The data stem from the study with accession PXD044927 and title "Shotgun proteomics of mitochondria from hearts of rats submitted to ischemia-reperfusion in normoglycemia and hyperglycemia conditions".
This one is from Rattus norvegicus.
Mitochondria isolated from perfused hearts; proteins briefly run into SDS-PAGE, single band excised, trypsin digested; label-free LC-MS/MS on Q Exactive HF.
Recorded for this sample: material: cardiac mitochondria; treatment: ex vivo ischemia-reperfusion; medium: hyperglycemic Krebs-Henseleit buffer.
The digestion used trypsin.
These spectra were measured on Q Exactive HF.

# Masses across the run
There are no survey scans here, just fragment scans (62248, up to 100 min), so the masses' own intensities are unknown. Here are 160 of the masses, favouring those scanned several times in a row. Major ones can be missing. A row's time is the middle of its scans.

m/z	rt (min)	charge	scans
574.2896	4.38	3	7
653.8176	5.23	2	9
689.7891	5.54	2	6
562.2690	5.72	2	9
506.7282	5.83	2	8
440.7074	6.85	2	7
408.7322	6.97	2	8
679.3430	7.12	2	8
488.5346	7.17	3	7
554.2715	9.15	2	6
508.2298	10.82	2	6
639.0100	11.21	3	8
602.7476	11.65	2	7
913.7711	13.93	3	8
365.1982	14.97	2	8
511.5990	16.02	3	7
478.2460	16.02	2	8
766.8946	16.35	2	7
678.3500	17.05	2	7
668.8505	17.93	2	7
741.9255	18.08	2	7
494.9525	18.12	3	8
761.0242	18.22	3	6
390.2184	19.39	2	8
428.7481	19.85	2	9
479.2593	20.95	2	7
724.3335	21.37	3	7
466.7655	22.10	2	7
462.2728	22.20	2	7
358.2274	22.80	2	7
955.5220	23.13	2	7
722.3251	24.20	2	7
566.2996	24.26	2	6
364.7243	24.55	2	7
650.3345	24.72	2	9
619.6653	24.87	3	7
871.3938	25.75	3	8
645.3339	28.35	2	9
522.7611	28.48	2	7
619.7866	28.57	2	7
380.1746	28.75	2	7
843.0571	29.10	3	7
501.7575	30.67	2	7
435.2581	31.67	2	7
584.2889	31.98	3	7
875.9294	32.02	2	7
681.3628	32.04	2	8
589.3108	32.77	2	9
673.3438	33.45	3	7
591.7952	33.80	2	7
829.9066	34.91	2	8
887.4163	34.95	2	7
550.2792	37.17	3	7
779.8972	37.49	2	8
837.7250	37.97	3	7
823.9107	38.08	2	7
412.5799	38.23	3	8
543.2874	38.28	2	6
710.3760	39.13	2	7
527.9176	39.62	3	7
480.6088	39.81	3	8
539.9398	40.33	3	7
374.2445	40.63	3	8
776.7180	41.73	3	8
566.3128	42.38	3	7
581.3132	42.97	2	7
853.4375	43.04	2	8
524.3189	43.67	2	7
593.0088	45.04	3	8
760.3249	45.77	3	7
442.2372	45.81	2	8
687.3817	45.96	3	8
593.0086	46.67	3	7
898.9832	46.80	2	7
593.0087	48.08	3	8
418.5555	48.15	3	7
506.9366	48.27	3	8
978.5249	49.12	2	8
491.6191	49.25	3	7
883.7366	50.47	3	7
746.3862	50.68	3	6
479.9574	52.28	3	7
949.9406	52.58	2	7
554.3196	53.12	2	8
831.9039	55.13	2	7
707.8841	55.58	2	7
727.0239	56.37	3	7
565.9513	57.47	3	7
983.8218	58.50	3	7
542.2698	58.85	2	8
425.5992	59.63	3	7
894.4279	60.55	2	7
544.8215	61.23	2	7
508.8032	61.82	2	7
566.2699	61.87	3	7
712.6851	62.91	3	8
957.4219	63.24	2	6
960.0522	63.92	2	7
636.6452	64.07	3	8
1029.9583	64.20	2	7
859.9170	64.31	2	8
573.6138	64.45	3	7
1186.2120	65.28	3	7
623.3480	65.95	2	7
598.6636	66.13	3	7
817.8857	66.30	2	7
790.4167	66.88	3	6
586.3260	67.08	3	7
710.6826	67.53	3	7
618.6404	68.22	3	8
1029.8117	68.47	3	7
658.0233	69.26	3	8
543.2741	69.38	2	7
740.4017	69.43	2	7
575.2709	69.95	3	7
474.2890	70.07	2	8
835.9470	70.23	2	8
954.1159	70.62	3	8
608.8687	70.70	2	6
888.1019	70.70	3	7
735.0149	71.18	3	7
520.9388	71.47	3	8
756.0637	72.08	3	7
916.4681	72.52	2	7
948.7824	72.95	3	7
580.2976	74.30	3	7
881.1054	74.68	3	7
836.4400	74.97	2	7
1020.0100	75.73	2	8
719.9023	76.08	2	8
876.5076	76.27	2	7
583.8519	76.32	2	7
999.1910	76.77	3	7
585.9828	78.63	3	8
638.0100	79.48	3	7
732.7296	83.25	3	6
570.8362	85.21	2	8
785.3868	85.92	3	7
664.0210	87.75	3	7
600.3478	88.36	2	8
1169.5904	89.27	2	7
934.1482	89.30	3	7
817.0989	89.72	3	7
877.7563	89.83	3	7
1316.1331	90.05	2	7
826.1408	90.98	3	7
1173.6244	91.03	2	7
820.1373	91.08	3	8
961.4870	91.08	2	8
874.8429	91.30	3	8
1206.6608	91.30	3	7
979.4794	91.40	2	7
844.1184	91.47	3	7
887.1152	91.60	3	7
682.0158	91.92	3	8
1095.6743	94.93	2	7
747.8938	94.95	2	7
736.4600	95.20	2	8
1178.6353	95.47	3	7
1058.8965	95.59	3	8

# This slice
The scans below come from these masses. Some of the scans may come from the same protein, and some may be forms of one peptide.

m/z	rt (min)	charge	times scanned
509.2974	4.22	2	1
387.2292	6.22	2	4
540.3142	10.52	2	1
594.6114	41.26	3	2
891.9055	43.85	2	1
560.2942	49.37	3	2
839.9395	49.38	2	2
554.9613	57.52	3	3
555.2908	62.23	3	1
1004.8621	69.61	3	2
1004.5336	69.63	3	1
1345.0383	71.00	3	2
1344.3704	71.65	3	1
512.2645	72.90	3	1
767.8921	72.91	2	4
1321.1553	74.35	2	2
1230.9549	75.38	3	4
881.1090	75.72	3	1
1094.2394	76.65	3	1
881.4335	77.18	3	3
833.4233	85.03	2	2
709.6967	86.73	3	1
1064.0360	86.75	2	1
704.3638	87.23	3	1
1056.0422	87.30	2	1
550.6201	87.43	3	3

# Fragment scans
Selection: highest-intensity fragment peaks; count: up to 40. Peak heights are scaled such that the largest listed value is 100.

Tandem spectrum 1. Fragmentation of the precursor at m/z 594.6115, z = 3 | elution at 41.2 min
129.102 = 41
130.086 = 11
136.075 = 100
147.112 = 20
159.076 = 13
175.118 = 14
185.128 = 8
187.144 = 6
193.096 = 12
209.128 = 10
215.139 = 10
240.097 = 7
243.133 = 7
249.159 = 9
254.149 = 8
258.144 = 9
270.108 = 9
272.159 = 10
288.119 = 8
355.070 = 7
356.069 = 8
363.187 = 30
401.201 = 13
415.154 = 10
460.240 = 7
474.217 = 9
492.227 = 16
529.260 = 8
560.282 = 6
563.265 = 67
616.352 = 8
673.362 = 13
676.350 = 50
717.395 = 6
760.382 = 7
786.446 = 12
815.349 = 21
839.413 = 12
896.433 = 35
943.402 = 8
Assigned peaks: {"147.112": "y1", "363.187": "y3", "492.227": "y4", "563.265": "y5", "676.350": "y6", "839.413": "y7", "896.433": "y8", "159.076": "b2", "272.159": "b3", "401.201": "b4", "529.260": "b5", "815.349": "b8", "943.402": "b10", "129.102": "y1-H2O", "130.086": "y1-NH3", "258.144": "y2-H2O", "474.217": "y4-H2O", "254.149": "b3-H2O", "185.128": "internal LA", "215.139": "internal LE-CO", "243.133": "internal LE", "270.108": "internal AES-H2O", "288.119": "internal AES", "415.154": "internal QGND", "136.075": "immonium Y"}
Hits:
* TGLEQGNDAGYLAESEK - firm
Protein: Trifunctional enzyme subunit alpha, mitochondrial (Hadha, Q64428)

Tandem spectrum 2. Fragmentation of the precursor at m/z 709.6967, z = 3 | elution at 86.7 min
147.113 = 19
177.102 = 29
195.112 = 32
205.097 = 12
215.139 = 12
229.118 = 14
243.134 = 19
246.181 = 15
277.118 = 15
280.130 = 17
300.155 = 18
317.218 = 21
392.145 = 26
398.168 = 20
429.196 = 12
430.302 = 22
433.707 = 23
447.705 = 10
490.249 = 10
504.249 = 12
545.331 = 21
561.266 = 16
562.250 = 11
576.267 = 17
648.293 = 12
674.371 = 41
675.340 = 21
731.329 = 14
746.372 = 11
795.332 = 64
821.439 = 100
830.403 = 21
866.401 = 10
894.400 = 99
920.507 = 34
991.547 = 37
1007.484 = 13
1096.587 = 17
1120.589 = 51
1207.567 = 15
Assigned peaks: {"147.113": "y1", "246.181": "y2", "317.218": "y3", "430.302": "y4", "545.331": "y5", "674.371": "y6", "821.439": "y7", "920.507": "y8", "991.547": "y9", "1120.589": "y10", "205.097": "b2", "648.293": "b6", "795.332": "b7", "398.168": "b7^2+", "894.400": "b8", "447.705": "b8^2+", "1007.484": "b9", "504.249": "b9^2+", "1207.567": "b11", "830.403": "b8-CH4SO", "177.102": "a2", "866.401": "a8", "215.139": "internal IE-CO", "229.118": "internal DL", "243.134": "internal IE", "277.118": "internal FE", "300.155": "internal EAV", "392.145": "internal FED", "429.196": "internal EDLA"}
Hits:
* GFEKADM(ox)VIEAVFEDLAVK - firm
Protein: Trifunctional enzyme subunit alpha, mitochondrial (Hadha, Q64428)

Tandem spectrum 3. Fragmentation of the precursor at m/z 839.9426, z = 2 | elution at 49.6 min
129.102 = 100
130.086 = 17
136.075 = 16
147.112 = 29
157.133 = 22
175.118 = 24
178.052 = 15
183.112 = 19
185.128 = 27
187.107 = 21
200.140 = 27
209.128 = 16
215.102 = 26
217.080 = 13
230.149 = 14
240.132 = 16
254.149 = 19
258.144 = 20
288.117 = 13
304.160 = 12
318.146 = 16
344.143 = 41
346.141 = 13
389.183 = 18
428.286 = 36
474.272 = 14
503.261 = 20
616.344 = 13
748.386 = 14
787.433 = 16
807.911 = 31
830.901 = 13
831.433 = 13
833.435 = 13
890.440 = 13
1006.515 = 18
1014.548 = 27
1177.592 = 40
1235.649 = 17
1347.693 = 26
Assigned peaks: {"147.112": "y1", "503.261": "y3", "616.344": "y4", "1014.548": "y8", "1177.592": "y9", "1347.693": "y11", "185.128": "b2", "389.183": "b4", "129.102": "y1-H2O", "130.086": "y1-NH3", "157.133": "a2", "318.146": "internal LM(ox)G", "136.075": "immonium Y"}
Hits:
* ALM(ox)GLYNGQVLC(nem)KK - good
Protein: Trifunctional enzyme subunit alpha, mitochondrial (Hadha, Q64428)

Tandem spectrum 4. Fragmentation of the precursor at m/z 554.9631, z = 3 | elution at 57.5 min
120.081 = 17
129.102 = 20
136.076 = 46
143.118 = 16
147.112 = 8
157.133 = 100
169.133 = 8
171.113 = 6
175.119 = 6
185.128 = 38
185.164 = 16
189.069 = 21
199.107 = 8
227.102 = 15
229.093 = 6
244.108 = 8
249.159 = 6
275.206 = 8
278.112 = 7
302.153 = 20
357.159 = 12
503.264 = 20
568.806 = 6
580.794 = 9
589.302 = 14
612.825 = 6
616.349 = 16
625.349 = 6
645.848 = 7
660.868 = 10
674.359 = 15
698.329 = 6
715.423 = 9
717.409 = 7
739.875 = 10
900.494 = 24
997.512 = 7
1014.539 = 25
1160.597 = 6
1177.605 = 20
Against scan 3, the neutral mass is about 16.00 Da lighter. Recurring here: that scan's b2, y1, y3, y4, y8 and y9.
Assigned peaks: {"147.112": "y1", "275.206": "y2", "503.264": "y3", "616.349": "y4", "715.423": "y5", "900.494": "y7", "1014.539": "y8", "1177.605": "y9", "589.302": "y9^2+", "645.848": "y10^2+", "674.359": "y11^2+", "739.875": "y12^2+", "185.128": "b2", "1160.597": "b11", "129.102": "y1-H2O", "997.512": "y8-NH3", "580.794": "y9-NH3^2+", "157.133": "a2", "143.118": "internal GL-CO", "171.113": "internal GL", "189.069": "internal MG", "278.112": "internal YN", "302.153": "internal LMG", "357.159": "internal C(nem)K", "136.076": "immonium Y"}
Hits:
* ALMGLYNGQVLC(nem)KK - firm
Protein: Trifunctional enzyme subunit alpha, mitochondrial (Hadha, Q64428)

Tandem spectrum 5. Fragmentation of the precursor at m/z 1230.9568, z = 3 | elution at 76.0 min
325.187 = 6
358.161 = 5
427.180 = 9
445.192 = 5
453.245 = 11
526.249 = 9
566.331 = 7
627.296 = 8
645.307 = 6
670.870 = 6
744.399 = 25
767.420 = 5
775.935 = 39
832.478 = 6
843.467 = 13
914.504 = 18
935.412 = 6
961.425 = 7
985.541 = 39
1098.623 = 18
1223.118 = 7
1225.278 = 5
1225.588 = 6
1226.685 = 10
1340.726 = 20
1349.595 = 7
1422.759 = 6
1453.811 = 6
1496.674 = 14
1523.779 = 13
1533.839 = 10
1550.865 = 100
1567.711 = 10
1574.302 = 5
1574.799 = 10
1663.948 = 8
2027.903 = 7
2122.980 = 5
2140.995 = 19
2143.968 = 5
Assigned peaks: {"744.399": "y6", "843.467": "y7", "914.504": "y8", "985.541": "y9", "1098.623": "y10", "1226.685": "y11", "1340.726": "y12", "670.870": "y12^2+", "1453.811": "y13", "1550.865": "y14", "775.935": "y14^2+", "1663.948": "y15", "832.478": "y15^2+", "1523.779": "y27^2+", "1574.302": "y28^2+", "358.161": "b3", "445.192": "b4", "645.307": "b6", "1349.595": "b11", "1496.674": "b12", "1567.711": "b13", "935.412": "b16^2+", "2027.903": "b18", "2140.995": "b19", "1533.839": "y14-NH3", "767.420": "y14-NH3^2+", "427.180": "b4-H2O", "526.249": "b5-H2O", "627.296": "b6-H2O", "2122.980": "b19-H2O", "1225.278": "precursor-NH3^3+", "325.187": "internal PIN", "453.245": "internal PINQ", "566.331": "internal PINQI", "1574.799": "y28^2+ iso1"}
Hits:
* EVESVTPEHC(nem)IFASNTSALPINQIAAVSQRPEK - firm
Protein: Trifunctional enzyme subunit alpha, mitochondrial (Hadha, Q64428)

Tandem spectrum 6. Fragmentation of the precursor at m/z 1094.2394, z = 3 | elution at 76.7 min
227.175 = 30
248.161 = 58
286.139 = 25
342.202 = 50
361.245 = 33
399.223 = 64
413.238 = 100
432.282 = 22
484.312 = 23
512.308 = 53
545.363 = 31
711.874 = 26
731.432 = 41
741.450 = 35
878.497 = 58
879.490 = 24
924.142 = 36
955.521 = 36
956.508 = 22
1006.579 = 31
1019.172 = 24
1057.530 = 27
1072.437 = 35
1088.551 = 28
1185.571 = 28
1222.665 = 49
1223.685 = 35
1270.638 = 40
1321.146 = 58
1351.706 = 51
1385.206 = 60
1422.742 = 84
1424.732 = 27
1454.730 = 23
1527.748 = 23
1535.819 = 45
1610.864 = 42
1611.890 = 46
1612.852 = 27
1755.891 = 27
Assigned peaks: {"248.161": "y2", "361.245": "y3", "432.282": "y4", "545.363": "y5", "731.432": "y7", "878.497": "y8", "1006.579": "y9", "1222.665": "y11", "1351.706": "y12", "1422.742": "y13", "711.874": "y13^2+", "1535.819": "y14", "1755.891": "y16", "1185.571": "y22^2+", "1270.638": "y24^2+", "1321.146": "y25^2+", "1385.206": "y26^2+", "1527.748": "y29^2+", "227.175": "b2", "342.202": "b3", "413.238": "b4", "512.308": "b5", "741.450": "b7", "1454.730": "b14", "956.508": "b19-H2O^2+", "484.312": "a5", "1088.551": "precursor-NH3^3+", "286.139": "internal DAV", "399.223": "internal IDAV"}
Hits:
* IIDAVKTGLEQGNDAGYLAESEKFGELALTK - firm
Protein: Trifunctional enzyme subunit alpha, mitochondrial (Hadha, Q64428)

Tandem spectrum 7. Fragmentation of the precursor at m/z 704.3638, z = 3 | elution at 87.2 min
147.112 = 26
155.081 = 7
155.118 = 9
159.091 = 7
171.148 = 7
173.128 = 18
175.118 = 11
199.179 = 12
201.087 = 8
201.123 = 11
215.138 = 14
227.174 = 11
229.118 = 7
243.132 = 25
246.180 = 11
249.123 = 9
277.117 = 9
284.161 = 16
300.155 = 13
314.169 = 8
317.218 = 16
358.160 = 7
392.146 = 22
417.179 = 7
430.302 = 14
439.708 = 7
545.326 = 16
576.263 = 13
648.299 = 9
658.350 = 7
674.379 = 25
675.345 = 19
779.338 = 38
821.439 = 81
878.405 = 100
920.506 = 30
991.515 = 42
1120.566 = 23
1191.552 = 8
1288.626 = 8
Against scan 2, the neutral mass is about 16.00 Da lighter. The peaks in common include scan 2's y1, y2, y3, y4, y5, y6, y7 and y8. Shifted by that mass, divided by the ion's charge: that scan's b7 to 779.338, b8 to 878.405, b8^2+ to 439.708.
Assigned peaks: {"147.112": "y1", "246.180": "y2", "317.218": "y3", "430.302": "y4", "545.326": "y5", "674.379": "y6", "821.439": "y7", "920.506": "y8", "648.299": "b6", "779.338": "b7", "878.405": "b8", "439.708": "b8^2+", "201.087": "internal EA", "201.123": "internal DL-CO", "215.138": "internal IE-CO", "229.118": "internal DL", "243.132": "internal IE", "249.123": "internal FE-CO", "277.117": "internal FE", "300.155": "internal EAV", "314.169": "internal IEA", "358.160": "internal EDL", "392.146": "internal FED", "417.179": "internal ADMV"}
Hits:
* GFEKADMVIEAVFEDLAVK - firm
Protein: Trifunctional enzyme subunit alpha, mitochondrial (Hadha, Q64428)

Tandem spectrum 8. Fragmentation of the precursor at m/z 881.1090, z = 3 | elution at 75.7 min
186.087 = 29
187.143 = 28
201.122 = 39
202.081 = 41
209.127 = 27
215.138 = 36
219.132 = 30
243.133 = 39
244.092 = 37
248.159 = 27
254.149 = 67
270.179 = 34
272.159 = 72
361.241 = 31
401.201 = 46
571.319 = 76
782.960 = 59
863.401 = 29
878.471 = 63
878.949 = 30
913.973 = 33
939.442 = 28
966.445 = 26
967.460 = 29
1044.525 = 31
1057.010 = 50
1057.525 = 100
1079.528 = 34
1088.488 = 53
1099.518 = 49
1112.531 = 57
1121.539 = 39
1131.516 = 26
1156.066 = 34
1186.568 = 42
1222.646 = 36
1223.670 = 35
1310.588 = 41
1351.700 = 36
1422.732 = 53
Against scan 6, the neutral mass is about 639.39 Da lighter. Recurring here: that scan's y2, y3, y11, y12 and y13.
Assigned peaks: {"248.159": "y2", "361.241": "y3", "1222.646": "y11", "1351.700": "y12", "1422.732": "y13", "878.471": "y16^2+", "913.973": "y17^2+", "1057.010": "y20^2+", "272.159": "b3", "401.201": "b4", "1112.531": "y21-NH3^2+", "254.149": "b3-H2O", "244.092": "internal DAG"}
Hits:
* TGLEQGNDAGYLAESEKFGELALTK - good
Protein: Trifunctional enzyme subunit alpha, mitochondrial (Hadha, Q64428)

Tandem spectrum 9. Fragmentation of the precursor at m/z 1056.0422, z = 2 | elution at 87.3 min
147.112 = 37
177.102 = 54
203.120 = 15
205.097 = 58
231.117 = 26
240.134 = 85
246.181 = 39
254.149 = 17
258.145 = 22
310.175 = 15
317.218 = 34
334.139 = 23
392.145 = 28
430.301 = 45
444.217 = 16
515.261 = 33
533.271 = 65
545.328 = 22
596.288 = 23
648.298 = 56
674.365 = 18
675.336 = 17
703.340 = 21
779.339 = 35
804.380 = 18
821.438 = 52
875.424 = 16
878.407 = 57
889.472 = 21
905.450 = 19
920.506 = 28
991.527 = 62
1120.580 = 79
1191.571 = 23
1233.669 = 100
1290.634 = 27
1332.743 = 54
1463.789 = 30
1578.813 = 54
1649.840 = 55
Same neutral mass as scan 7, at another charge and at about the same time. Recurring here: that scan's y1, y2, y3, y4, y5, y6, y7 and y8.
Assigned peaks: {"147.112": "y1", "246.181": "y2", "317.218": "y3", "430.301": "y4", "545.328": "y5", "674.365": "y6", "821.438": "y7", "920.506": "y8", "1120.580": "y10", "1233.669": "y11", "1332.743": "y12", "1463.789": "y13", "1578.813": "y14", "1649.840": "y15", "889.472": "y16^2+", "205.097": "b2", "334.139": "b3", "533.271": "b5", "648.298": "b6", "779.339": "b7", "878.407": "b8", "1191.571": "b11", "596.288": "b11^2+", "1290.634": "b12", "515.261": "b5-H2O", "177.102": "a2", "203.120": "internal MV-CO", "231.117": "internal MV", "240.134": "internal EK-H2O", "258.145": "internal EK", "392.145": "internal FED"}
Hits:
* GFEKADMVIEAVFEDLAVK - firm
Protein: Trifunctional enzyme subunit alpha, mitochondrial (Hadha, Q64428)

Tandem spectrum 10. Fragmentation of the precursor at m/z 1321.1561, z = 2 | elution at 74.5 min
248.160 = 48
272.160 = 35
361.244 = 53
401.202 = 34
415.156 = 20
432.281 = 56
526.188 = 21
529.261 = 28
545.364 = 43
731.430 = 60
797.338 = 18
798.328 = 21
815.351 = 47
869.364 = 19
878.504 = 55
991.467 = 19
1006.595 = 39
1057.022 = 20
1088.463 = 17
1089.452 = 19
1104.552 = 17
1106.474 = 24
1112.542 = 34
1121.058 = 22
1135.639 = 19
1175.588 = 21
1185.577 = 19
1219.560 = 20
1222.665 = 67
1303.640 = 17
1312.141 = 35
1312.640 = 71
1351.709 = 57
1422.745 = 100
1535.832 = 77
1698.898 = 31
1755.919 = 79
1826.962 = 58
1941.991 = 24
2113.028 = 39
Same neutral mass as scan 8, in a different charge state. Shared peaks include scan 8's b3, b4, y2, y3, y11, y12, y13 and y20^2+.
Assigned peaks: {"248.160": "y2", "361.244": "y3", "432.281": "y4", "545.364": "y5", "731.430": "y7", "878.504": "y8", "1006.595": "y9", "1135.639": "y10", "1222.665": "y11", "1351.709": "y12", "1422.745": "y13", "1535.832": "y14", "1698.898": "y15", "1755.919": "y16", "1826.962": "y17", "1941.991": "y18", "2113.028": "y20", "1057.022": "y20^2+", "1121.058": "y21^2+", "1185.577": "y22^2+", "272.160": "b3", "401.202": "b4", "529.261": "b5", "815.351": "b8", "1106.474": "b11", "1219.560": "b12", "1112.542": "y21-NH3^2+", "797.338": "b8-H2O", "798.328": "b8-NH3", "869.364": "b9-NH3", "1088.463": "b11-H2O", "1089.452": "b11-NH3", "1312.141": "precursor-H2O^2+", "1312.640": "precursor-NH3^2+", "415.156": "internal QGND"}
Hits:
* TGLEQGNDAGYLAESEKFGELALTK - firm
Protein: Trifunctional enzyme subunit alpha, mitochondrial (Hadha, Q64428)

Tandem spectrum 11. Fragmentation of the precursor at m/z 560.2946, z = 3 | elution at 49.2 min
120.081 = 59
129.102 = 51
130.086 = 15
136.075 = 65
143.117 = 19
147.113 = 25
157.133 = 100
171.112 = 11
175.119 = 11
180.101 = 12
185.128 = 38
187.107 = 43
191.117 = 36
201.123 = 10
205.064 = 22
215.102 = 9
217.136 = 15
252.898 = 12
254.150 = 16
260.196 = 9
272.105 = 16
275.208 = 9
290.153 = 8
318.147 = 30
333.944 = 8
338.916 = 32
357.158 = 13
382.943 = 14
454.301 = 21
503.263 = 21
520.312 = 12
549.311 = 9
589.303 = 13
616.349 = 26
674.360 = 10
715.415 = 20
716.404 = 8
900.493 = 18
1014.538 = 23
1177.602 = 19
The same neutral mass as scan 3, in a different charge state and at about the same time. Recurring here: that scan's b2, y1, y3, y4, y8 and y9.
Assigned peaks: {"147.113": "y1", "275.208": "y2", "503.263": "y3", "616.349": "y4", "715.415": "y5", "900.493": "y7", "1014.538": "y8", "1177.602": "y9", "589.303": "y9^2+", "674.360": "y11^2+", "185.128": "b2", "129.102": "y1-H2O", "130.086": "y1-NH3", "157.133": "a2", "143.117": "internal GL-CO", "171.112": "internal GL", "205.064": "internal M(ox)G", "318.147": "internal LM(ox)G", "357.158": "internal C(nem)K", "136.075": "immonium Y"}
Hits:
* ALM(ox)GLYNGQVLC(nem)KK - firm
Protein: Trifunctional enzyme subunit alpha, mitochondrial (Hadha, Q64428)

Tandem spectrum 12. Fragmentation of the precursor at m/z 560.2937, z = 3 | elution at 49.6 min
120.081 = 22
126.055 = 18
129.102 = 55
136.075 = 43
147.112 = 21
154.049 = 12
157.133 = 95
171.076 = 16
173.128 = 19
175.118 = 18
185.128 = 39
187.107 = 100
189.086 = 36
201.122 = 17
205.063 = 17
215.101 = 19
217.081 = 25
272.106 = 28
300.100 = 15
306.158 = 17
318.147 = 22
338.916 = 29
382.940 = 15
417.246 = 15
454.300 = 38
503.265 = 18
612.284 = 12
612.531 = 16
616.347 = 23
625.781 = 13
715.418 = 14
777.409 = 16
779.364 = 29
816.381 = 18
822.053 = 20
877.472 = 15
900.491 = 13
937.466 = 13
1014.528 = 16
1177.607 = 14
The same precursor as scan 11 and at about the same time. Recurring here: that scan's b2, y1, y3, y4, y5, y7, y8 and y9.
Assigned peaks: {"147.112": "y1", "503.265": "y3", "616.347": "y4", "715.418": "y5", "900.491": "y7", "1014.528": "y8", "1177.607": "y9", "185.128": "b2", "779.364": "b7", "129.102": "y1-H2O", "157.133": "a2", "318.147": "internal LM(ox)G", "136.075": "immonium Y"}
Hits:
* ALM(ox)GLYNGQVLC(nem)KK - firm
Protein: Trifunctional enzyme subunit alpha, mitochondrial (Hadha, Q64428)

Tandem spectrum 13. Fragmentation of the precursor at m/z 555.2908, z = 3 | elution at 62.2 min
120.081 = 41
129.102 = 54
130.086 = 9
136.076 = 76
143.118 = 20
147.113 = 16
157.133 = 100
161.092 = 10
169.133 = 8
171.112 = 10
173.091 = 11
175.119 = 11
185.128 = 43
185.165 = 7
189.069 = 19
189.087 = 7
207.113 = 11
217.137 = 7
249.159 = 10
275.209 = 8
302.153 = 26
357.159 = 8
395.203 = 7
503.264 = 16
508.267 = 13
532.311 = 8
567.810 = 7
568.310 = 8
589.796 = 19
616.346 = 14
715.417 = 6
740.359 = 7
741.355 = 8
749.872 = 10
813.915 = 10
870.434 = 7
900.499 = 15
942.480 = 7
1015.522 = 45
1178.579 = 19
Relative to scan 4, this peptide measures about 0.98 Da heavier. Shared peaks include scan 4's b2, y1, y2, y3, y4, y5 and y7. Moved by the same mass, divided by the ion's charge: that scan's y8 to 1015.522, y9 to 1178.579, y9^2+ to 589.796, y12^2+ to 740.359.
Assigned peaks: {"147.113": "y1", "275.209": "y2", "503.264": "y3", "616.346": "y4", "715.417": "y5", "900.499": "y7", "1015.522": "y8", "508.267": "y8^2+", "1178.579": "y9", "589.796": "y9^2+", "740.359": "y12^2+", "185.128": "b2", "129.102": "y1-H2O", "130.086": "y1-NH3", "157.133": "a2", "143.118": "internal GL-CO", "171.112": "internal GL", "189.069": "internal MG", "302.153": "internal LMG", "357.159": "internal C(nem)K", "136.076": "immonium Y"}
Hits:
* ALMGLYN(deam)GQVLC(nem)KK - firm
Protein: Trifunctional enzyme subunit alpha, mitochondrial (Hadha, Q64428)

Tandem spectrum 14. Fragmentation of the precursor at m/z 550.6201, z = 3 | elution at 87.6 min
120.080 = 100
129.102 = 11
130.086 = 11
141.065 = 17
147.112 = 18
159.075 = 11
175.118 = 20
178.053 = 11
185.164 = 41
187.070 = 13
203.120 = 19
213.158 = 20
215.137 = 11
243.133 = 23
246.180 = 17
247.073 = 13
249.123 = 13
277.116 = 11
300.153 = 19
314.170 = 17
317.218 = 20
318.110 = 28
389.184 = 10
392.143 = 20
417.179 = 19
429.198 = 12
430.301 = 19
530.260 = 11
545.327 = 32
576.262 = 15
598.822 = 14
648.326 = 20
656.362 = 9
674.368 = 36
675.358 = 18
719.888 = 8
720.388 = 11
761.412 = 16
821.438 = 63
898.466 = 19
Relative to scan 7, the neutral mass is about 461.23 Da lighter. The peaks in common include that scan's y1, y2, y3, y4, y5, y6 and y7. Shifted by that mass: scan 7's b6 to 187.070 (b2 here), b7 to 318.110 (b3 here), b8 to 417.179 (b4 here).
Assigned peaks: {"147.112": "y1", "246.180": "y2", "317.218": "y3", "430.301": "y4", "545.327": "y5", "674.368": "y6", "821.438": "y7", "187.070": "b2", "318.110": "b3", "417.179": "b4", "530.260": "b5", "129.102": "y1-H2O", "130.086": "y1-NH3", "656.362": "y6-H2O", "159.075": "a2", "389.184": "a4", "185.164": "internal VI-CO", "213.158": "internal VI", "215.137": "internal IE-CO", "243.133": "internal IE", "247.073": "internal DM", "249.123": "internal FE-CO", "277.116": "internal FE", "300.153": "internal EAV", "314.170": "internal IEA", "392.143": "internal FED", "429.198": "internal EDLA", "120.080": "immonium F"}
Hits:
* ADMVIEAVFEDLAVK - firm
Protein: Trifunctional enzyme subunit alpha, mitochondrial (Hadha, Q64428)

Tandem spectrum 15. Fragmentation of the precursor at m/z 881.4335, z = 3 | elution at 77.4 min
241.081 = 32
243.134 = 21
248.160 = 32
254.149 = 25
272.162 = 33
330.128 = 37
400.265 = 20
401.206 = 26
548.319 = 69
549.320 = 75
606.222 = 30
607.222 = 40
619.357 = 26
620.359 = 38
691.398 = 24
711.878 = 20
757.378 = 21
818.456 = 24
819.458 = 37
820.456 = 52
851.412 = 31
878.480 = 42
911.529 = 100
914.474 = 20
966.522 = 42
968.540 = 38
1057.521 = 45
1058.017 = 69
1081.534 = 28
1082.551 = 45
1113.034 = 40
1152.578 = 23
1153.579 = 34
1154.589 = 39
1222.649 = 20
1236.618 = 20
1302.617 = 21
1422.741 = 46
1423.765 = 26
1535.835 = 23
Assigned peaks: {"248.160": "y2", "1222.649": "y11", "1422.741": "y13", "711.878": "y13^2+", "1535.835": "y14", "1057.521": "y20^2+", "272.162": "b3", "401.206": "b4", "1113.034": "y21-NH3^2+", "254.149": "b3-H2O", "1058.017": "y20^2+ iso1"}
Hits:
* TGLEQGN(deam)DAGYLAESEKFGELALTK - tentative
Protein: Trifunctional enzyme subunit alpha, mitochondrial (Hadha, Q64428), if the peptide is right

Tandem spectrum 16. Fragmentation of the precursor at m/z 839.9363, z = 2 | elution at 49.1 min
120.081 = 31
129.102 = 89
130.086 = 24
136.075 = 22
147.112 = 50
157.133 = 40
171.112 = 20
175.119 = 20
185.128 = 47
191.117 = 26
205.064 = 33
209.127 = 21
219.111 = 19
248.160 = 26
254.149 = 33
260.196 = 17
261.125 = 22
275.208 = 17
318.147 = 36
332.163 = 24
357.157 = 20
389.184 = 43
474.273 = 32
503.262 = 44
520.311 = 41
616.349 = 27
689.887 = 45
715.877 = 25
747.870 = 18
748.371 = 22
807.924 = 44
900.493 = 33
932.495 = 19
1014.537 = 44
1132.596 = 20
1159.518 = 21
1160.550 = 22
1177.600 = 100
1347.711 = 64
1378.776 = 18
Same neutral mass as scan 12, in a different charge state and at about the same time. Recurring here: that scan's b2, y1, y3, y4, y7, y8 and y9.
Assigned peaks: {"147.112": "y1", "275.208": "y2", "503.262": "y3", "616.349": "y4", "900.493": "y7", "1014.537": "y8", "1177.600": "y9", "1347.711": "y11", "747.870": "y12^2+", "185.128": "b2", "332.163": "b3", "389.184": "b4", "129.102": "y1-H2O", "130.086": "y1-NH3", "715.877": "y12-CH4SO^2+", "157.133": "a2", "171.112": "internal GL", "205.064": "internal M(ox)G", "261.125": "internal LM(ox)", "318.147": "internal LM(ox)G", "357.157": "internal C(nem)K", "136.075": "immonium Y", "748.371": "y12^2+ iso1"}
Hits:
* ALM(ox)GLYNGQVLC(nem)KK - firm
Protein: Trifunctional enzyme subunit alpha, mitochondrial (Hadha, Q64428)

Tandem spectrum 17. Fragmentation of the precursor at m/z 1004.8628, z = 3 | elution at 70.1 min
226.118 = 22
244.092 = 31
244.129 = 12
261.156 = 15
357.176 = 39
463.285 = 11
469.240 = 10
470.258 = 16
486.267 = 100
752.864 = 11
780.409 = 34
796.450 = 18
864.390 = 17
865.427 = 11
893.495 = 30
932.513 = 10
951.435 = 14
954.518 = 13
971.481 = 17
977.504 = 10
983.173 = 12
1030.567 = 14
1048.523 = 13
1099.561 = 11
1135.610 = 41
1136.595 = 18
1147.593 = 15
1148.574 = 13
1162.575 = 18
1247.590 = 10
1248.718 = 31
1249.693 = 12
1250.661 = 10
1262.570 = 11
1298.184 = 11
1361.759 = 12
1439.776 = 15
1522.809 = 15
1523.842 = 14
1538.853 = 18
Assigned peaks: {"463.285": "y4", "780.409": "y7", "893.495": "y8", "1135.610": "y10", "1248.718": "y11", "932.513": "y16^2+", "1030.567": "y18^2+", "864.390": "b7", "951.435": "b8", "1262.570": "b11", "752.864": "b13-NH3^2+"}
Hits:
* VIGM(ox)HYFSPVDKMQLLEIITTDKTSK via the M+2 peak - good
Protein: Trifunctional enzyme subunit alpha, mitochondrial (Hadha, Q64428)

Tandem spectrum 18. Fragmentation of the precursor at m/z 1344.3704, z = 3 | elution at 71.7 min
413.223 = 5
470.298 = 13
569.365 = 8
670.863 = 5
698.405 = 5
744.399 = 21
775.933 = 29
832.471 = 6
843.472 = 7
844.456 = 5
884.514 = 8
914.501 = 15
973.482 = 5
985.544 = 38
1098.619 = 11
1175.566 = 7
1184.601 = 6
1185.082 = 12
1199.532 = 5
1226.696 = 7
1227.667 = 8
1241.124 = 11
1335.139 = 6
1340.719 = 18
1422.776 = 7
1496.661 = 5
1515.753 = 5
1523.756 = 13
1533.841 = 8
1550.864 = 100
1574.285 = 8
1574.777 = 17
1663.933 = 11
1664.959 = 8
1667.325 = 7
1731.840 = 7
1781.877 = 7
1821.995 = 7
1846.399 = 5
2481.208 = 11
Relative to scan 5, the neutral mass is about 340.24 Da heavier. The peaks in common include scan 5's y11, y12, y12^2+, y14, y14^2+, y15, y15^2+ and y28^2+. Moved by the same mass: that scan's b3 to 698.405 (b6 here), b6 to 985.544 (b9 here), b19 to 2481.208 (b22 here).
Assigned peaks: {"744.399": "y6", "843.472": "y7", "914.501": "y8", "1098.619": "y10", "1226.696": "y11", "1340.719": "y12", "670.863": "y12^2+", "1550.864": "y14", "775.933": "y14^2+", "1663.933": "y15", "832.471": "y15^2+", "1821.995": "y17", "1574.285": "y28^2+", "1667.325": "y30^2+", "1731.840": "y31^2+", "470.298": "b4", "569.365": "b5", "698.405": "b6", "884.514": "b8", "985.544": "b9", "1184.601": "b21^2+", "2481.208": "b22", "1241.124": "b22^2+", "1523.756": "b27^2+", "413.223": "y7-H2O^2+", "1533.841": "y14-NH3", "1175.566": "b21-H2O^2+", "1574.777": "y28^2+ iso1"}
Hits:
* VLKEVESVTPEHC(nem)IFASNTSALPINQIAAVSQRPEK - good
Protein: Trifunctional enzyme subunit alpha, mitochondrial (Hadha, Q64428)

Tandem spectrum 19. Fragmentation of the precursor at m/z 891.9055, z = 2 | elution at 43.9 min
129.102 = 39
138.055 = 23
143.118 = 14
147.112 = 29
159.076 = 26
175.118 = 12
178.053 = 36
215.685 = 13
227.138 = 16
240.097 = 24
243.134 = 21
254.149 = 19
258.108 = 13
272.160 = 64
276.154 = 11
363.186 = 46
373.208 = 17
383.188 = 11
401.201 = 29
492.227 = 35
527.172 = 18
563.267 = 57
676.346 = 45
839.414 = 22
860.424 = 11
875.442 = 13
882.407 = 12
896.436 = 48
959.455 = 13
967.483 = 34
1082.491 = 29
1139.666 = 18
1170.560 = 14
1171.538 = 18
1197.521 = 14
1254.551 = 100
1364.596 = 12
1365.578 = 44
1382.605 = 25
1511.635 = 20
Against scan 1, this peptide measures about 0.98 Da heavier. Recurring here: scan 1's b4, y1, y3, y4, y5, y6, y7 and y8.
Assigned peaks: {"147.112": "y1", "276.154": "y2", "363.186": "y3", "492.227": "y4", "563.267": "y5", "676.346": "y6", "839.414": "y7", "896.436": "y8", "967.483": "y9", "1082.491": "y10", "1197.521": "y11", "1254.551": "y12", "1382.605": "y13", "1511.635": "y14", "159.076": "b2", "272.160": "b3", "401.201": "b4", "129.102": "y1-H2O", "1364.596": "y13-H2O", "1365.578": "y13-NH3", "254.149": "b3-H2O", "383.188": "b4-H2O", "373.208": "a4", "240.097": "internal EQ-H2O", "243.134": "internal LE", "258.108": "internal EQ"}
Hits:
* TGLEQGN(deam)DAGYLAESEK - firm
Protein: Trifunctional enzyme subunit alpha, mitochondrial (Hadha, Q64428)

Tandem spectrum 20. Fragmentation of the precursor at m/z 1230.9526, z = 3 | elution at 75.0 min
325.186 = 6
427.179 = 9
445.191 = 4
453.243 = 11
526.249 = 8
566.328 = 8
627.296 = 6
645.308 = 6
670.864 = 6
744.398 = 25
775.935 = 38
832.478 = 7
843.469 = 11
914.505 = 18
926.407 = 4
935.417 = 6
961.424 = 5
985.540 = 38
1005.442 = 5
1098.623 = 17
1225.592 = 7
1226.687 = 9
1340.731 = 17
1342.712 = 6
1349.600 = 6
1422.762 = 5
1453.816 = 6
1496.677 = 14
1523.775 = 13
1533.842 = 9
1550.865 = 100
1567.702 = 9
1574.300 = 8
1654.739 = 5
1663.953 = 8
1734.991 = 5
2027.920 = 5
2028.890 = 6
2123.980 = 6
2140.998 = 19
The same precursor as scan 5. The peaks in common include scan 5's y12^2+, y13, y14, y14^2+, y15, y15^2+, y27^2+ and y28^2+.
Assigned peaks: {"744.398": "y6", "843.469": "y7", "914.505": "y8", "985.540": "y9", "1098.623": "y10", "1226.687": "y11", "1340.731": "y12", "670.864": "y12^2+", "1453.816": "y13", "1550.865": "y14", "775.935": "y14^2+", "1663.953": "y15", "832.478": "y15^2+", "1734.991": "y16", "1523.775": "y27^2+", "1574.300": "y28^2+", "445.191": "b4", "645.308": "b6", "1349.600": "b11", "1496.677": "b12", "1567.702": "b13", "1654.739": "b14", "935.417": "b16^2+", "2027.920": "b18", "2140.998": "b19", "1533.842": "y14-NH3", "427.179": "b4-H2O", "526.249": "b5-H2O", "627.296": "b6-H2O", "926.407": "b16-H2O^2+", "1005.442": "b18-H2O^2+", "2123.980": "b19-NH3", "325.186": "internal PIN", "453.243": "internal PINQ", "566.328": "internal PINQI"}
Hits:
* EVESVTPEHC(nem)IFASNTSALPINQIAAVSQRPEK - firm
Protein: Trifunctional enzyme subunit alpha, mitochondrial (Hadha, Q64428)

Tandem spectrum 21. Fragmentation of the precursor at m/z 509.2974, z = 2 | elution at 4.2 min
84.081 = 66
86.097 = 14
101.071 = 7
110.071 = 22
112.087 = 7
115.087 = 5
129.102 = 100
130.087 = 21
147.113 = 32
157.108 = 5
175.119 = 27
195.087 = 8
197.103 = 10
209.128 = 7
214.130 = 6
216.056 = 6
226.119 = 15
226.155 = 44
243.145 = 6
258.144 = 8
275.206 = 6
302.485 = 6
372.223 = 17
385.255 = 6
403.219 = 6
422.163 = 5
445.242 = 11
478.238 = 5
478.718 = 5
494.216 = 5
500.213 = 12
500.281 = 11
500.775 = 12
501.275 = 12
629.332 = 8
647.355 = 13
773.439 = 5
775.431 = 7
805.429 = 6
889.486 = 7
Assigned peaks: {"147.113": "y1", "372.223": "y3", "500.281": "y5", "647.355": "y6", "889.486": "y8", "445.242": "y8^2+", "243.145": "b2", "129.102": "y1-H2O", "130.087": "y1-NH3", "258.144": "y2-NH3", "226.119": "b2-NH3", "501.275": "b4-NH3", "629.332": "b6-NH3", "500.775": "precursor-NH3^2+", "84.081": "immonium K-NH3", "101.071": "immonium Q"}
Hits:
* KNKFGAPQK - firm
Protein: Trifunctional enzyme subunit alpha, mitochondrial (Hadha, Q64428)

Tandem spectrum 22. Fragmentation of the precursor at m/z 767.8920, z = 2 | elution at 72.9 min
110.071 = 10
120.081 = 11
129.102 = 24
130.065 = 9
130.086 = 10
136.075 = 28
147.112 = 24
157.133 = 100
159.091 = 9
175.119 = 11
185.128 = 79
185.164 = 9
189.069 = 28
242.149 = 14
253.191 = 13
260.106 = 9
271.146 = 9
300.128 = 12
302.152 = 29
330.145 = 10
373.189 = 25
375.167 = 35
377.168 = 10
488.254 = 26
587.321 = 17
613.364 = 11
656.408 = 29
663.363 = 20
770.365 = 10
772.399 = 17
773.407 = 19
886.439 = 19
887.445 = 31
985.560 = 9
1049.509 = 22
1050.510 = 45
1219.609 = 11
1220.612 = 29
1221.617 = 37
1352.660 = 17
Compared with scan 4, the neutral mass is about 128.10 Da lighter. Shared peaks include that scan's b2 and y1. Moved by the same mass: that scan's y3 to 375.167 (y2 here), y4 to 488.254 (y3 here), y5 to 587.321 (y4 here), y7 to 772.399 (y6 here), y8 to 886.439 (y7 here).
Assigned peaks: {"147.112": "y1", "375.167": "y2", "488.254": "y3", "587.321": "y4", "772.399": "y6", "886.439": "y7", "1049.509": "y8", "1219.609": "y10", "185.128": "b2", "373.189": "b4", "129.102": "y1-H2O", "130.086": "y1-NH3", "157.133": "a2", "189.069": "internal MG", "300.128": "internal NGQ", "302.152": "internal LMG", "136.075": "immonium Y"}
Hits:
* ALMGLYNGQVLC(nem)K - firm
Protein: Trifunctional enzyme subunit alpha, mitochondrial (Hadha, Q64428)

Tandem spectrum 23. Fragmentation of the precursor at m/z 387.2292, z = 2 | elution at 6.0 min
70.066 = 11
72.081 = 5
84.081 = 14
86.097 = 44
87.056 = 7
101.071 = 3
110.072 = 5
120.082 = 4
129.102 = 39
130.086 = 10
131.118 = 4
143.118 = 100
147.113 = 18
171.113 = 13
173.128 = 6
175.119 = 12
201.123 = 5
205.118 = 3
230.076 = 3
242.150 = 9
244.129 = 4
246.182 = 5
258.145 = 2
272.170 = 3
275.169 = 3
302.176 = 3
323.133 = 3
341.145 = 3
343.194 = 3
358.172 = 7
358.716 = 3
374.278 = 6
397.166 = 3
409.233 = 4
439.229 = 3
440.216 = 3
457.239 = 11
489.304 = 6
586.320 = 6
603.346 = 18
Assigned peaks: {"147.113": "y1", "246.182": "y2", "374.278": "y3", "489.304": "y4", "603.346": "y5", "302.176": "y5^2+", "358.716": "y6^2+", "171.113": "b2", "129.102": "y1-H2O", "130.086": "y1-NH3", "586.320": "y5-NH3", "143.118": "a2", "230.076": "internal ND", "244.129": "internal DK", "358.172": "internal NDK", "457.239": "internal NDKV", "72.081": "immonium V", "84.081": "immonium K-NH3", "86.097": "immonium L/I", "87.056": "immonium N"}
Hits:
* GLNDKVK - firm
Protein: Trifunctional enzyme subunit alpha, mitochondrial (Hadha, Q64428)

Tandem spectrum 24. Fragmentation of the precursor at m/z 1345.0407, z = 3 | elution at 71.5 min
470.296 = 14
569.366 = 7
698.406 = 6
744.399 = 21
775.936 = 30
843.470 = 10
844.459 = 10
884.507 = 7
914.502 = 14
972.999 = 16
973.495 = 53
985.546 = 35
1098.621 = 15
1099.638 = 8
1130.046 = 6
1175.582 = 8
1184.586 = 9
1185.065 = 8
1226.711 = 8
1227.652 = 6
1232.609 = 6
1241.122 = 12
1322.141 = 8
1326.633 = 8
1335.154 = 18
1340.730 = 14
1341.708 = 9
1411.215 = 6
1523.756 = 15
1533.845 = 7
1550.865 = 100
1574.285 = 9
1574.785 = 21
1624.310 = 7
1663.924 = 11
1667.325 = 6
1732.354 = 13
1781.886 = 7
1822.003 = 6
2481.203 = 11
Assigned peaks: {"744.399": "y6", "843.470": "y7", "914.502": "y8", "1098.621": "y10", "1340.730": "y12", "1550.865": "y14", "775.936": "y14^2+", "1663.924": "y15", "1822.003": "y17", "1411.215": "y25^2+", "1574.785": "y28^2+", "1624.310": "y29^2+", "1732.354": "y31^2+", "1781.886": "y32^2+", "470.296": "b4", "569.366": "b5", "698.406": "b6", "884.507": "b8", "985.546": "b9", "1185.065": "b21^2+", "1533.845": "y14-NH3", "1232.609": "b22-H2O^2+"}
Hits:
* VLKEVESVTPEHC(nem)IFASN(deam)TSALPINQIAAVSQRPEK via the M+1 peak - tentative
* VLKEVESVTPEHC(nem)IFASNTSALPINQIAAVSQRPEK via the M+2 peak - speculative
The 1 Da shift has two readings: isotope or deamidation.
Protein: Trifunctional enzyme subunit alpha, mitochondrial (Hadha, Q64428)

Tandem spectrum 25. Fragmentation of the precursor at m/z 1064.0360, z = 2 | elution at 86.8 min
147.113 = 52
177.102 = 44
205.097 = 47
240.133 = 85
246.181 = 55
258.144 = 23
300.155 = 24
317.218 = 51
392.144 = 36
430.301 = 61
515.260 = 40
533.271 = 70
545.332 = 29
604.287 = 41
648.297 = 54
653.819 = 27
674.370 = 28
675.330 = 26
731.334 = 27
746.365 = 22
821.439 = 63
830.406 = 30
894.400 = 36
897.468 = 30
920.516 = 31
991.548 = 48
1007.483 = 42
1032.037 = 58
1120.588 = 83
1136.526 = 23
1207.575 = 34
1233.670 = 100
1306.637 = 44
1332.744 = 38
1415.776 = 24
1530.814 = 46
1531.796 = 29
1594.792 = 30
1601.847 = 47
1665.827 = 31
Same neutral mass as scan 2, in a different charge state and at about the same time. The peaks in common include scan 2's y3, y4, y5, y6, y7, y8, y9 and y10.
Assigned peaks: {"147.113": "y1", "246.181": "y2", "317.218": "y3", "430.301": "y4", "545.332": "y5", "674.370": "y6", "821.439": "y7", "920.516": "y8", "991.548": "y9", "1120.588": "y10", "1233.670": "y11", "1332.744": "y12", "1594.792": "y14", "1665.827": "y15", "897.468": "y16^2+", "205.097": "b2", "533.271": "b5", "648.297": "b6", "894.400": "b8", "1007.483": "b9", "1136.526": "b10", "1207.575": "b11", "604.287": "b11^2+", "1306.637": "b12", "653.819": "b12^2+", "1415.776": "y13-CH4SO", "1601.847": "y15-CH4SO", "515.260": "b5-H2O", "731.334": "b7-CH4SO", "830.406": "b8-CH4SO", "177.102": "a2", "1032.037": "precursor-CH4SO^2+", "240.133": "internal EK-H2O", "258.144": "internal EK", "300.155": "internal EAV", "392.144": "internal FED"}
Hits:
* GFEKADM(ox)VIEAVFEDLAVK - firm
Protein: Trifunctional enzyme subunit alpha, mitochondrial (Hadha, Q64428)

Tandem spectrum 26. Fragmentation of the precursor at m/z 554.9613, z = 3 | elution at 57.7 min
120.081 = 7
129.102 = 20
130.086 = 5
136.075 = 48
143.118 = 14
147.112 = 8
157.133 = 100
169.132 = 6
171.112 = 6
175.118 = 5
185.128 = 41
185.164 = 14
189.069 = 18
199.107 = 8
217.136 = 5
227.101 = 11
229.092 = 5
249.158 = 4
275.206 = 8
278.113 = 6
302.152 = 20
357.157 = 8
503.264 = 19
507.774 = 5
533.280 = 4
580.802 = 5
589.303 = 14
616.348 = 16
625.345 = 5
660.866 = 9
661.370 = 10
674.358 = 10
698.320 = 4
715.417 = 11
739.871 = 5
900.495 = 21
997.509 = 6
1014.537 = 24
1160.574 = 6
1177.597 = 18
The same precursor as scan 4 and at about the same time. Shared peaks include that scan's y4, y5, y7, y8, y9, y9^2+, y11^2+ and y12^2+.
Assigned peaks: {"147.112": "y1", "275.206": "y2", "503.264": "y3", "616.348": "y4", "715.417": "y5", "900.495": "y7", "1014.537": "y8", "507.774": "y8^2+", "1177.597": "y9", "589.303": "y9^2+", "674.358": "y11^2+", "739.871": "y12^2+", "185.128": "b2", "129.102": "y1-H2O", "130.086": "y1-NH3", "997.509": "y8-NH3", "1160.574": "y9-NH3", "157.133": "a2", "143.118": "internal GL-CO", "171.112": "internal GL", "189.069": "internal MG", "278.113": "internal YN", "302.152": "internal LMG", "357.157": "internal C(nem)K", "136.075": "immonium Y"}
Hits:
* ALMGLYNGQVLC(nem)KK - firm
Protein: Trifunctional enzyme subunit alpha, mitochondrial (Hadha, Q64428)

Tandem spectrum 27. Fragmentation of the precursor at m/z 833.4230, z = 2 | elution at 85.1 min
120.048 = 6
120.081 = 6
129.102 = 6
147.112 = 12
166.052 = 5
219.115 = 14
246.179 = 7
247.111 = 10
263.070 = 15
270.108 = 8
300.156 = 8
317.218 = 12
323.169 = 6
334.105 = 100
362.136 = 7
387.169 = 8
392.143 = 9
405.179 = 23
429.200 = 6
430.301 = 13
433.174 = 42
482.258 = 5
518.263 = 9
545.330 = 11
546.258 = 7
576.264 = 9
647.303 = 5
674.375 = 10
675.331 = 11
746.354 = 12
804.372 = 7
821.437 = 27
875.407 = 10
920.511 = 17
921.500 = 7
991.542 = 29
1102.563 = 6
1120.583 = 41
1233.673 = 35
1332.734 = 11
Against scan 14, this peptide measures about 15.99 Da heavier. Recurring here: scan 14's y1, y2, y3, y4, y5, y6 and y7. Shifted by that mass: scan 14's b3 to 334.105, b4 to 433.174, b5 to 546.258.
Assigned peaks: {"147.112": "y1", "246.179": "y2", "317.218": "y3", "430.301": "y4", "545.330": "y5", "674.375": "y6", "821.437": "y7", "920.511": "y8", "991.542": "y9", "1120.583": "y10", "1233.673": "y11", "1332.734": "y12", "334.105": "b3", "433.174": "b4", "546.258": "b5", "129.102": "y1-H2O", "270.108": "b3-CH4SO", "482.258": "b5-CH4SO", "405.179": "a4", "518.263": "a5", "219.115": "internal M(ox)V-CO", "247.111": "internal M(ox)V", "263.070": "internal DM(ox)", "300.156": "internal EAV", "362.136": "internal DM(ox)V", "392.143": "internal FED", "429.200": "internal EDLA", "120.081": "immonium F"}
Hits:
* ADM(ox)VIEAVFEDLAVK - firm
Protein: Trifunctional enzyme subunit alpha, mitochondrial (Hadha, Q64428)

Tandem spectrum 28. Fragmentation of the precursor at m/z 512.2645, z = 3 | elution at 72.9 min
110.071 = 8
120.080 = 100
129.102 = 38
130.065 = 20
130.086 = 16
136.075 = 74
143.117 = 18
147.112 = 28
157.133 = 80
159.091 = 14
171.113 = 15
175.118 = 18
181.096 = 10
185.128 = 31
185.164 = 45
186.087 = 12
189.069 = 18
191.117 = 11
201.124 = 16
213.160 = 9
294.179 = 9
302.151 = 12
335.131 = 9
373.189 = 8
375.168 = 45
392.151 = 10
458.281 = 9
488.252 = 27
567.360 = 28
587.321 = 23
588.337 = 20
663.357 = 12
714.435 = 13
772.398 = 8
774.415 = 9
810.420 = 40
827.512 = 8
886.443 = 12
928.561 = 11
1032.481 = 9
The same neutral mass as scan 22, at another charge and at about the same time. Shared peaks include that scan's b2, b4, y1, y2, y3, y4, y6 and y7.
Assigned peaks: {"147.112": "y1", "375.168": "y2", "488.252": "y3", "587.321": "y4", "772.398": "y6", "886.443": "y7", "185.128": "b2", "373.189": "b4", "129.102": "y1-H2O", "130.086": "y1-NH3", "1032.481": "y8-NH3", "157.133": "a2", "143.117": "internal GL-CO", "171.113": "internal GL", "185.164": "internal VL-CO", "186.087": "internal GQ", "189.069": "internal MG", "213.160": "internal VL", "302.151": "internal LMG", "335.131": "internal YNG", "136.075": "immonium Y"}
Hits:
* ALMGLYNGQVLC(nem)K - firm
Protein: Trifunctional enzyme subunit alpha, mitochondrial (Hadha, Q64428)

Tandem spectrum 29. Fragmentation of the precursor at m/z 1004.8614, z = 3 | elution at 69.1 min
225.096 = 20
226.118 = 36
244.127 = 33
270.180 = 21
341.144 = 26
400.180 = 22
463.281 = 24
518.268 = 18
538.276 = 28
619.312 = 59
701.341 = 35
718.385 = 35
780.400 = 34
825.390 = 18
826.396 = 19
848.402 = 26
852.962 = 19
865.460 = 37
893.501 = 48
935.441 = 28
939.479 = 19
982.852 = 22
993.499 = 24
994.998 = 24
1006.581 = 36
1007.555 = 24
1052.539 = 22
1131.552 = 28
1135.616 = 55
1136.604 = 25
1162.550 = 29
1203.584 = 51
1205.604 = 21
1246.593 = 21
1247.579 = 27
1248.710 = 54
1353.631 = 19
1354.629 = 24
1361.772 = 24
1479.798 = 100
Assigned peaks: {"463.281": "y4", "780.400": "y7", "893.501": "y8", "1006.581": "y9", "1135.616": "y10", "1248.710": "y11", "1361.772": "y12", "270.180": "b3", "538.276": "b5", "701.341": "b6", "848.402": "b7", "935.441": "b8", "1131.552": "b10", "1246.593": "b11", "825.390": "b14^2+", "982.852": "precursor-CH4SO^3+"}
Hits:
* VIGMHYFSPVDKM(ox)QLLEIITTDKTSK via the M+2 peak - firm
Protein: Trifunctional enzyme subunit alpha, mitochondrial (Hadha, Q64428)

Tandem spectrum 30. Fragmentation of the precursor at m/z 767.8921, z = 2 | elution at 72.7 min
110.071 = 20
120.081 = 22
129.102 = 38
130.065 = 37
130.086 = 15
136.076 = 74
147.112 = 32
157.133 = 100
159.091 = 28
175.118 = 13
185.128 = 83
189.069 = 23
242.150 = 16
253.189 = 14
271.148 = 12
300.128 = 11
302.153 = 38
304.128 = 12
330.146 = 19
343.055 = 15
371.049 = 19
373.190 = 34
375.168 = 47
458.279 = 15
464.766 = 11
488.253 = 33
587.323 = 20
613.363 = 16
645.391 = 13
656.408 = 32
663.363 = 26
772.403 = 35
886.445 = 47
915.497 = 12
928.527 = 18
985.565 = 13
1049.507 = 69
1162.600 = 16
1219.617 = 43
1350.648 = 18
Same precursor as scan 22 and at about the same time. Shared peaks include scan 22's y1, y2, y3, y4, y6, y7, y8 and y10.
Assigned peaks: {"147.112": "y1", "375.168": "y2", "488.253": "y3", "587.323": "y4", "772.403": "y6", "886.445": "y7", "1049.507": "y8", "1162.600": "y9", "1219.617": "y10", "1350.648": "y11", "185.128": "b2", "373.190": "b4", "129.102": "y1-H2O", "130.086": "y1-NH3", "157.133": "a2", "189.069": "internal MG", "300.128": "internal NGQ", "302.153": "internal LMG", "136.076": "immonium Y"}
Hits:
* ALMGLYNGQVLC(nem)K - firm
Protein: Trifunctional enzyme subunit alpha, mitochondrial (Hadha, Q64428)

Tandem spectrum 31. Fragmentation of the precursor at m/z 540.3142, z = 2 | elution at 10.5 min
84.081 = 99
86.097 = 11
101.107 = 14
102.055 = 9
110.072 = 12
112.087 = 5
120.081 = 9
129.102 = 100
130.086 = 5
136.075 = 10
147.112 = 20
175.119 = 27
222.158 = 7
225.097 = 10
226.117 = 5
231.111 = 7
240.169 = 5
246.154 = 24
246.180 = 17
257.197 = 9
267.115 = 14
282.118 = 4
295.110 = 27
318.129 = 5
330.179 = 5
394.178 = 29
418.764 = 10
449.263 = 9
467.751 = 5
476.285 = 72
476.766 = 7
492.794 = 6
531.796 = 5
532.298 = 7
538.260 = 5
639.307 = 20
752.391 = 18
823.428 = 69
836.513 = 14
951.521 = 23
Assigned peaks: {"175.119": "y1", "538.260": "y4", "639.307": "y5", "752.391": "y6", "823.428": "y7", "951.521": "y8", "257.197": "b2", "467.751": "y8-NH3^2+", "240.169": "b2-NH3", "101.107": "a1", "531.796": "precursor-NH3^2+", "84.081": "immonium K-NH3", "86.097": "immonium L/I", "102.055": "immonium E", "112.087": "immonium R-NH3", "120.081": "immonium F"}
Hits:
* KKALTSFER - firm
Protein: Trifunctional enzyme subunit alpha, mitochondrial (Hadha, Q64428)

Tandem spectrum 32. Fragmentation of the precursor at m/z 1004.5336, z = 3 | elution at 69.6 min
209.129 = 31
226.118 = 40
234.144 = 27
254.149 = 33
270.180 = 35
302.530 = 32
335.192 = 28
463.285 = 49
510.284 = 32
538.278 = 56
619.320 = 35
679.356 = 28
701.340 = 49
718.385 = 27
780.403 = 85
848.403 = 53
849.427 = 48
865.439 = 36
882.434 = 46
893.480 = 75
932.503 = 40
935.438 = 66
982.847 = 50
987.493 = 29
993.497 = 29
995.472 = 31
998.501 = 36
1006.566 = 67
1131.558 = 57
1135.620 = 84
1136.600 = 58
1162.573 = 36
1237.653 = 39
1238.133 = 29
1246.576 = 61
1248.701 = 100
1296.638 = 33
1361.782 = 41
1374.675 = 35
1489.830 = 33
Assigned peaks: {"234.144": "y2", "335.192": "y3", "463.285": "y4", "679.356": "y6", "780.403": "y7", "893.480": "y8", "1006.566": "y9", "1135.620": "y10", "1248.701": "y11", "1361.782": "y12", "1489.830": "y13", "270.180": "b3", "538.278": "b5", "701.340": "b6", "848.403": "b7", "935.438": "b8", "1131.558": "b10", "1246.576": "b11", "1374.675": "b12", "510.284": "a5", "982.847": "precursor-CH4SO^3+", "998.501": "precursor-NH3^3+"}
Hits:
* VIGMHYFSPVDKM(ox)QLLEIITTDKTSK via the M+1 peak - firm
Protein: Trifunctional enzyme subunit alpha, mitochondrial (Hadha, Q64428)

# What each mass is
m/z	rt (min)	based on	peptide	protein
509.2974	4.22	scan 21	KNKFGAPQK	Hadha
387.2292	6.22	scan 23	GLNDKVK	Hadha
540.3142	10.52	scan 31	KKALTSFER	Hadha
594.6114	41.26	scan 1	TGLEQGNDAGYLAESEK	Hadha
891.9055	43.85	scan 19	TGLEQGN(deam)DAGYLAESEK	Hadha
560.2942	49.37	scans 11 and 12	ALM(ox)GLYNGQVLC(nem)KK	Hadha
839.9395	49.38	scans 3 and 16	ALM(ox)GLYNGQVLC(nem)KK	Hadha
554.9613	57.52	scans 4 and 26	ALMGLYNGQVLC(nem)KK	Hadha
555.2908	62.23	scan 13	ALMGLYN(deam)GQVLC(nem)KK	Hadha
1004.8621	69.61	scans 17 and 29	VIGMHYFSPVDKM(ox)QLLEIITTDKTSK via the M+2 peak	Hadha
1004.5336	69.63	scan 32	VIGMHYFSPVDKM(ox)QLLEIITTDKTSK via the M+1 peak	Hadha
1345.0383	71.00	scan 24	VLKEVESVTPEHC(nem)IFASN(deam)TSALPINQIAAVSQRPEK via the M+1 peak (uncertain)	Hadha
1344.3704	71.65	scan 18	VLKEVESVTPEHC(nem)IFASNTSALPINQIAAVSQRPEK	Hadha
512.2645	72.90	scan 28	ALMGLYNGQVLC(nem)K	Hadha
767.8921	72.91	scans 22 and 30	ALMGLYNGQVLC(nem)K	Hadha
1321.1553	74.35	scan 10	TGLEQGNDAGYLAESEKFGELALTK	Hadha
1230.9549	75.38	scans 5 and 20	EVESVTPEHC(nem)IFASNTSALPINQIAAVSQRPEK	Hadha
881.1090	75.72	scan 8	TGLEQGNDAGYLAESEKFGELALTK	Hadha
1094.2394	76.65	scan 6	IIDAVKTGLEQGNDAGYLAESEKFGELALTK	Hadha
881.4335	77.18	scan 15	TGLEQGN(deam)DAGYLAESEKFGELALTK (only a guess)	Hadha, if the peptide is right
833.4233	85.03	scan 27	ADM(ox)VIEAVFEDLAVK	Hadha
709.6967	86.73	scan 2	GFEKADM(ox)VIEAVFEDLAVK	Hadha
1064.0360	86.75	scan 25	GFEKADM(ox)VIEAVFEDLAVK	Hadha
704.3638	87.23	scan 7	GFEKADMVIEAVFEDLAVK	Hadha
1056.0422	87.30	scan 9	GFEKADMVIEAVFEDLAVK	Hadha
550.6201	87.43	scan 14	ADMVIEAVFEDLAVK	Hadha

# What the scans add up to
- Scans 1, 2, 3, 4, 5, 6, 7, 8, 9, 10, 11, 12, 13, 14, 16, 17, 18, 19, 20, 21, 22, 23, 24, 25, 26, 27, 28, 29, 30, 31 and 32: 13 peptides of Trifunctional enzyme subunit alpha, mitochondrial (Hadha, Q64428). These scans cover residues 304-334, 338-359, 407-422, 437-455 and 458-519 of its 763 residues. Scan 15 may belong here too.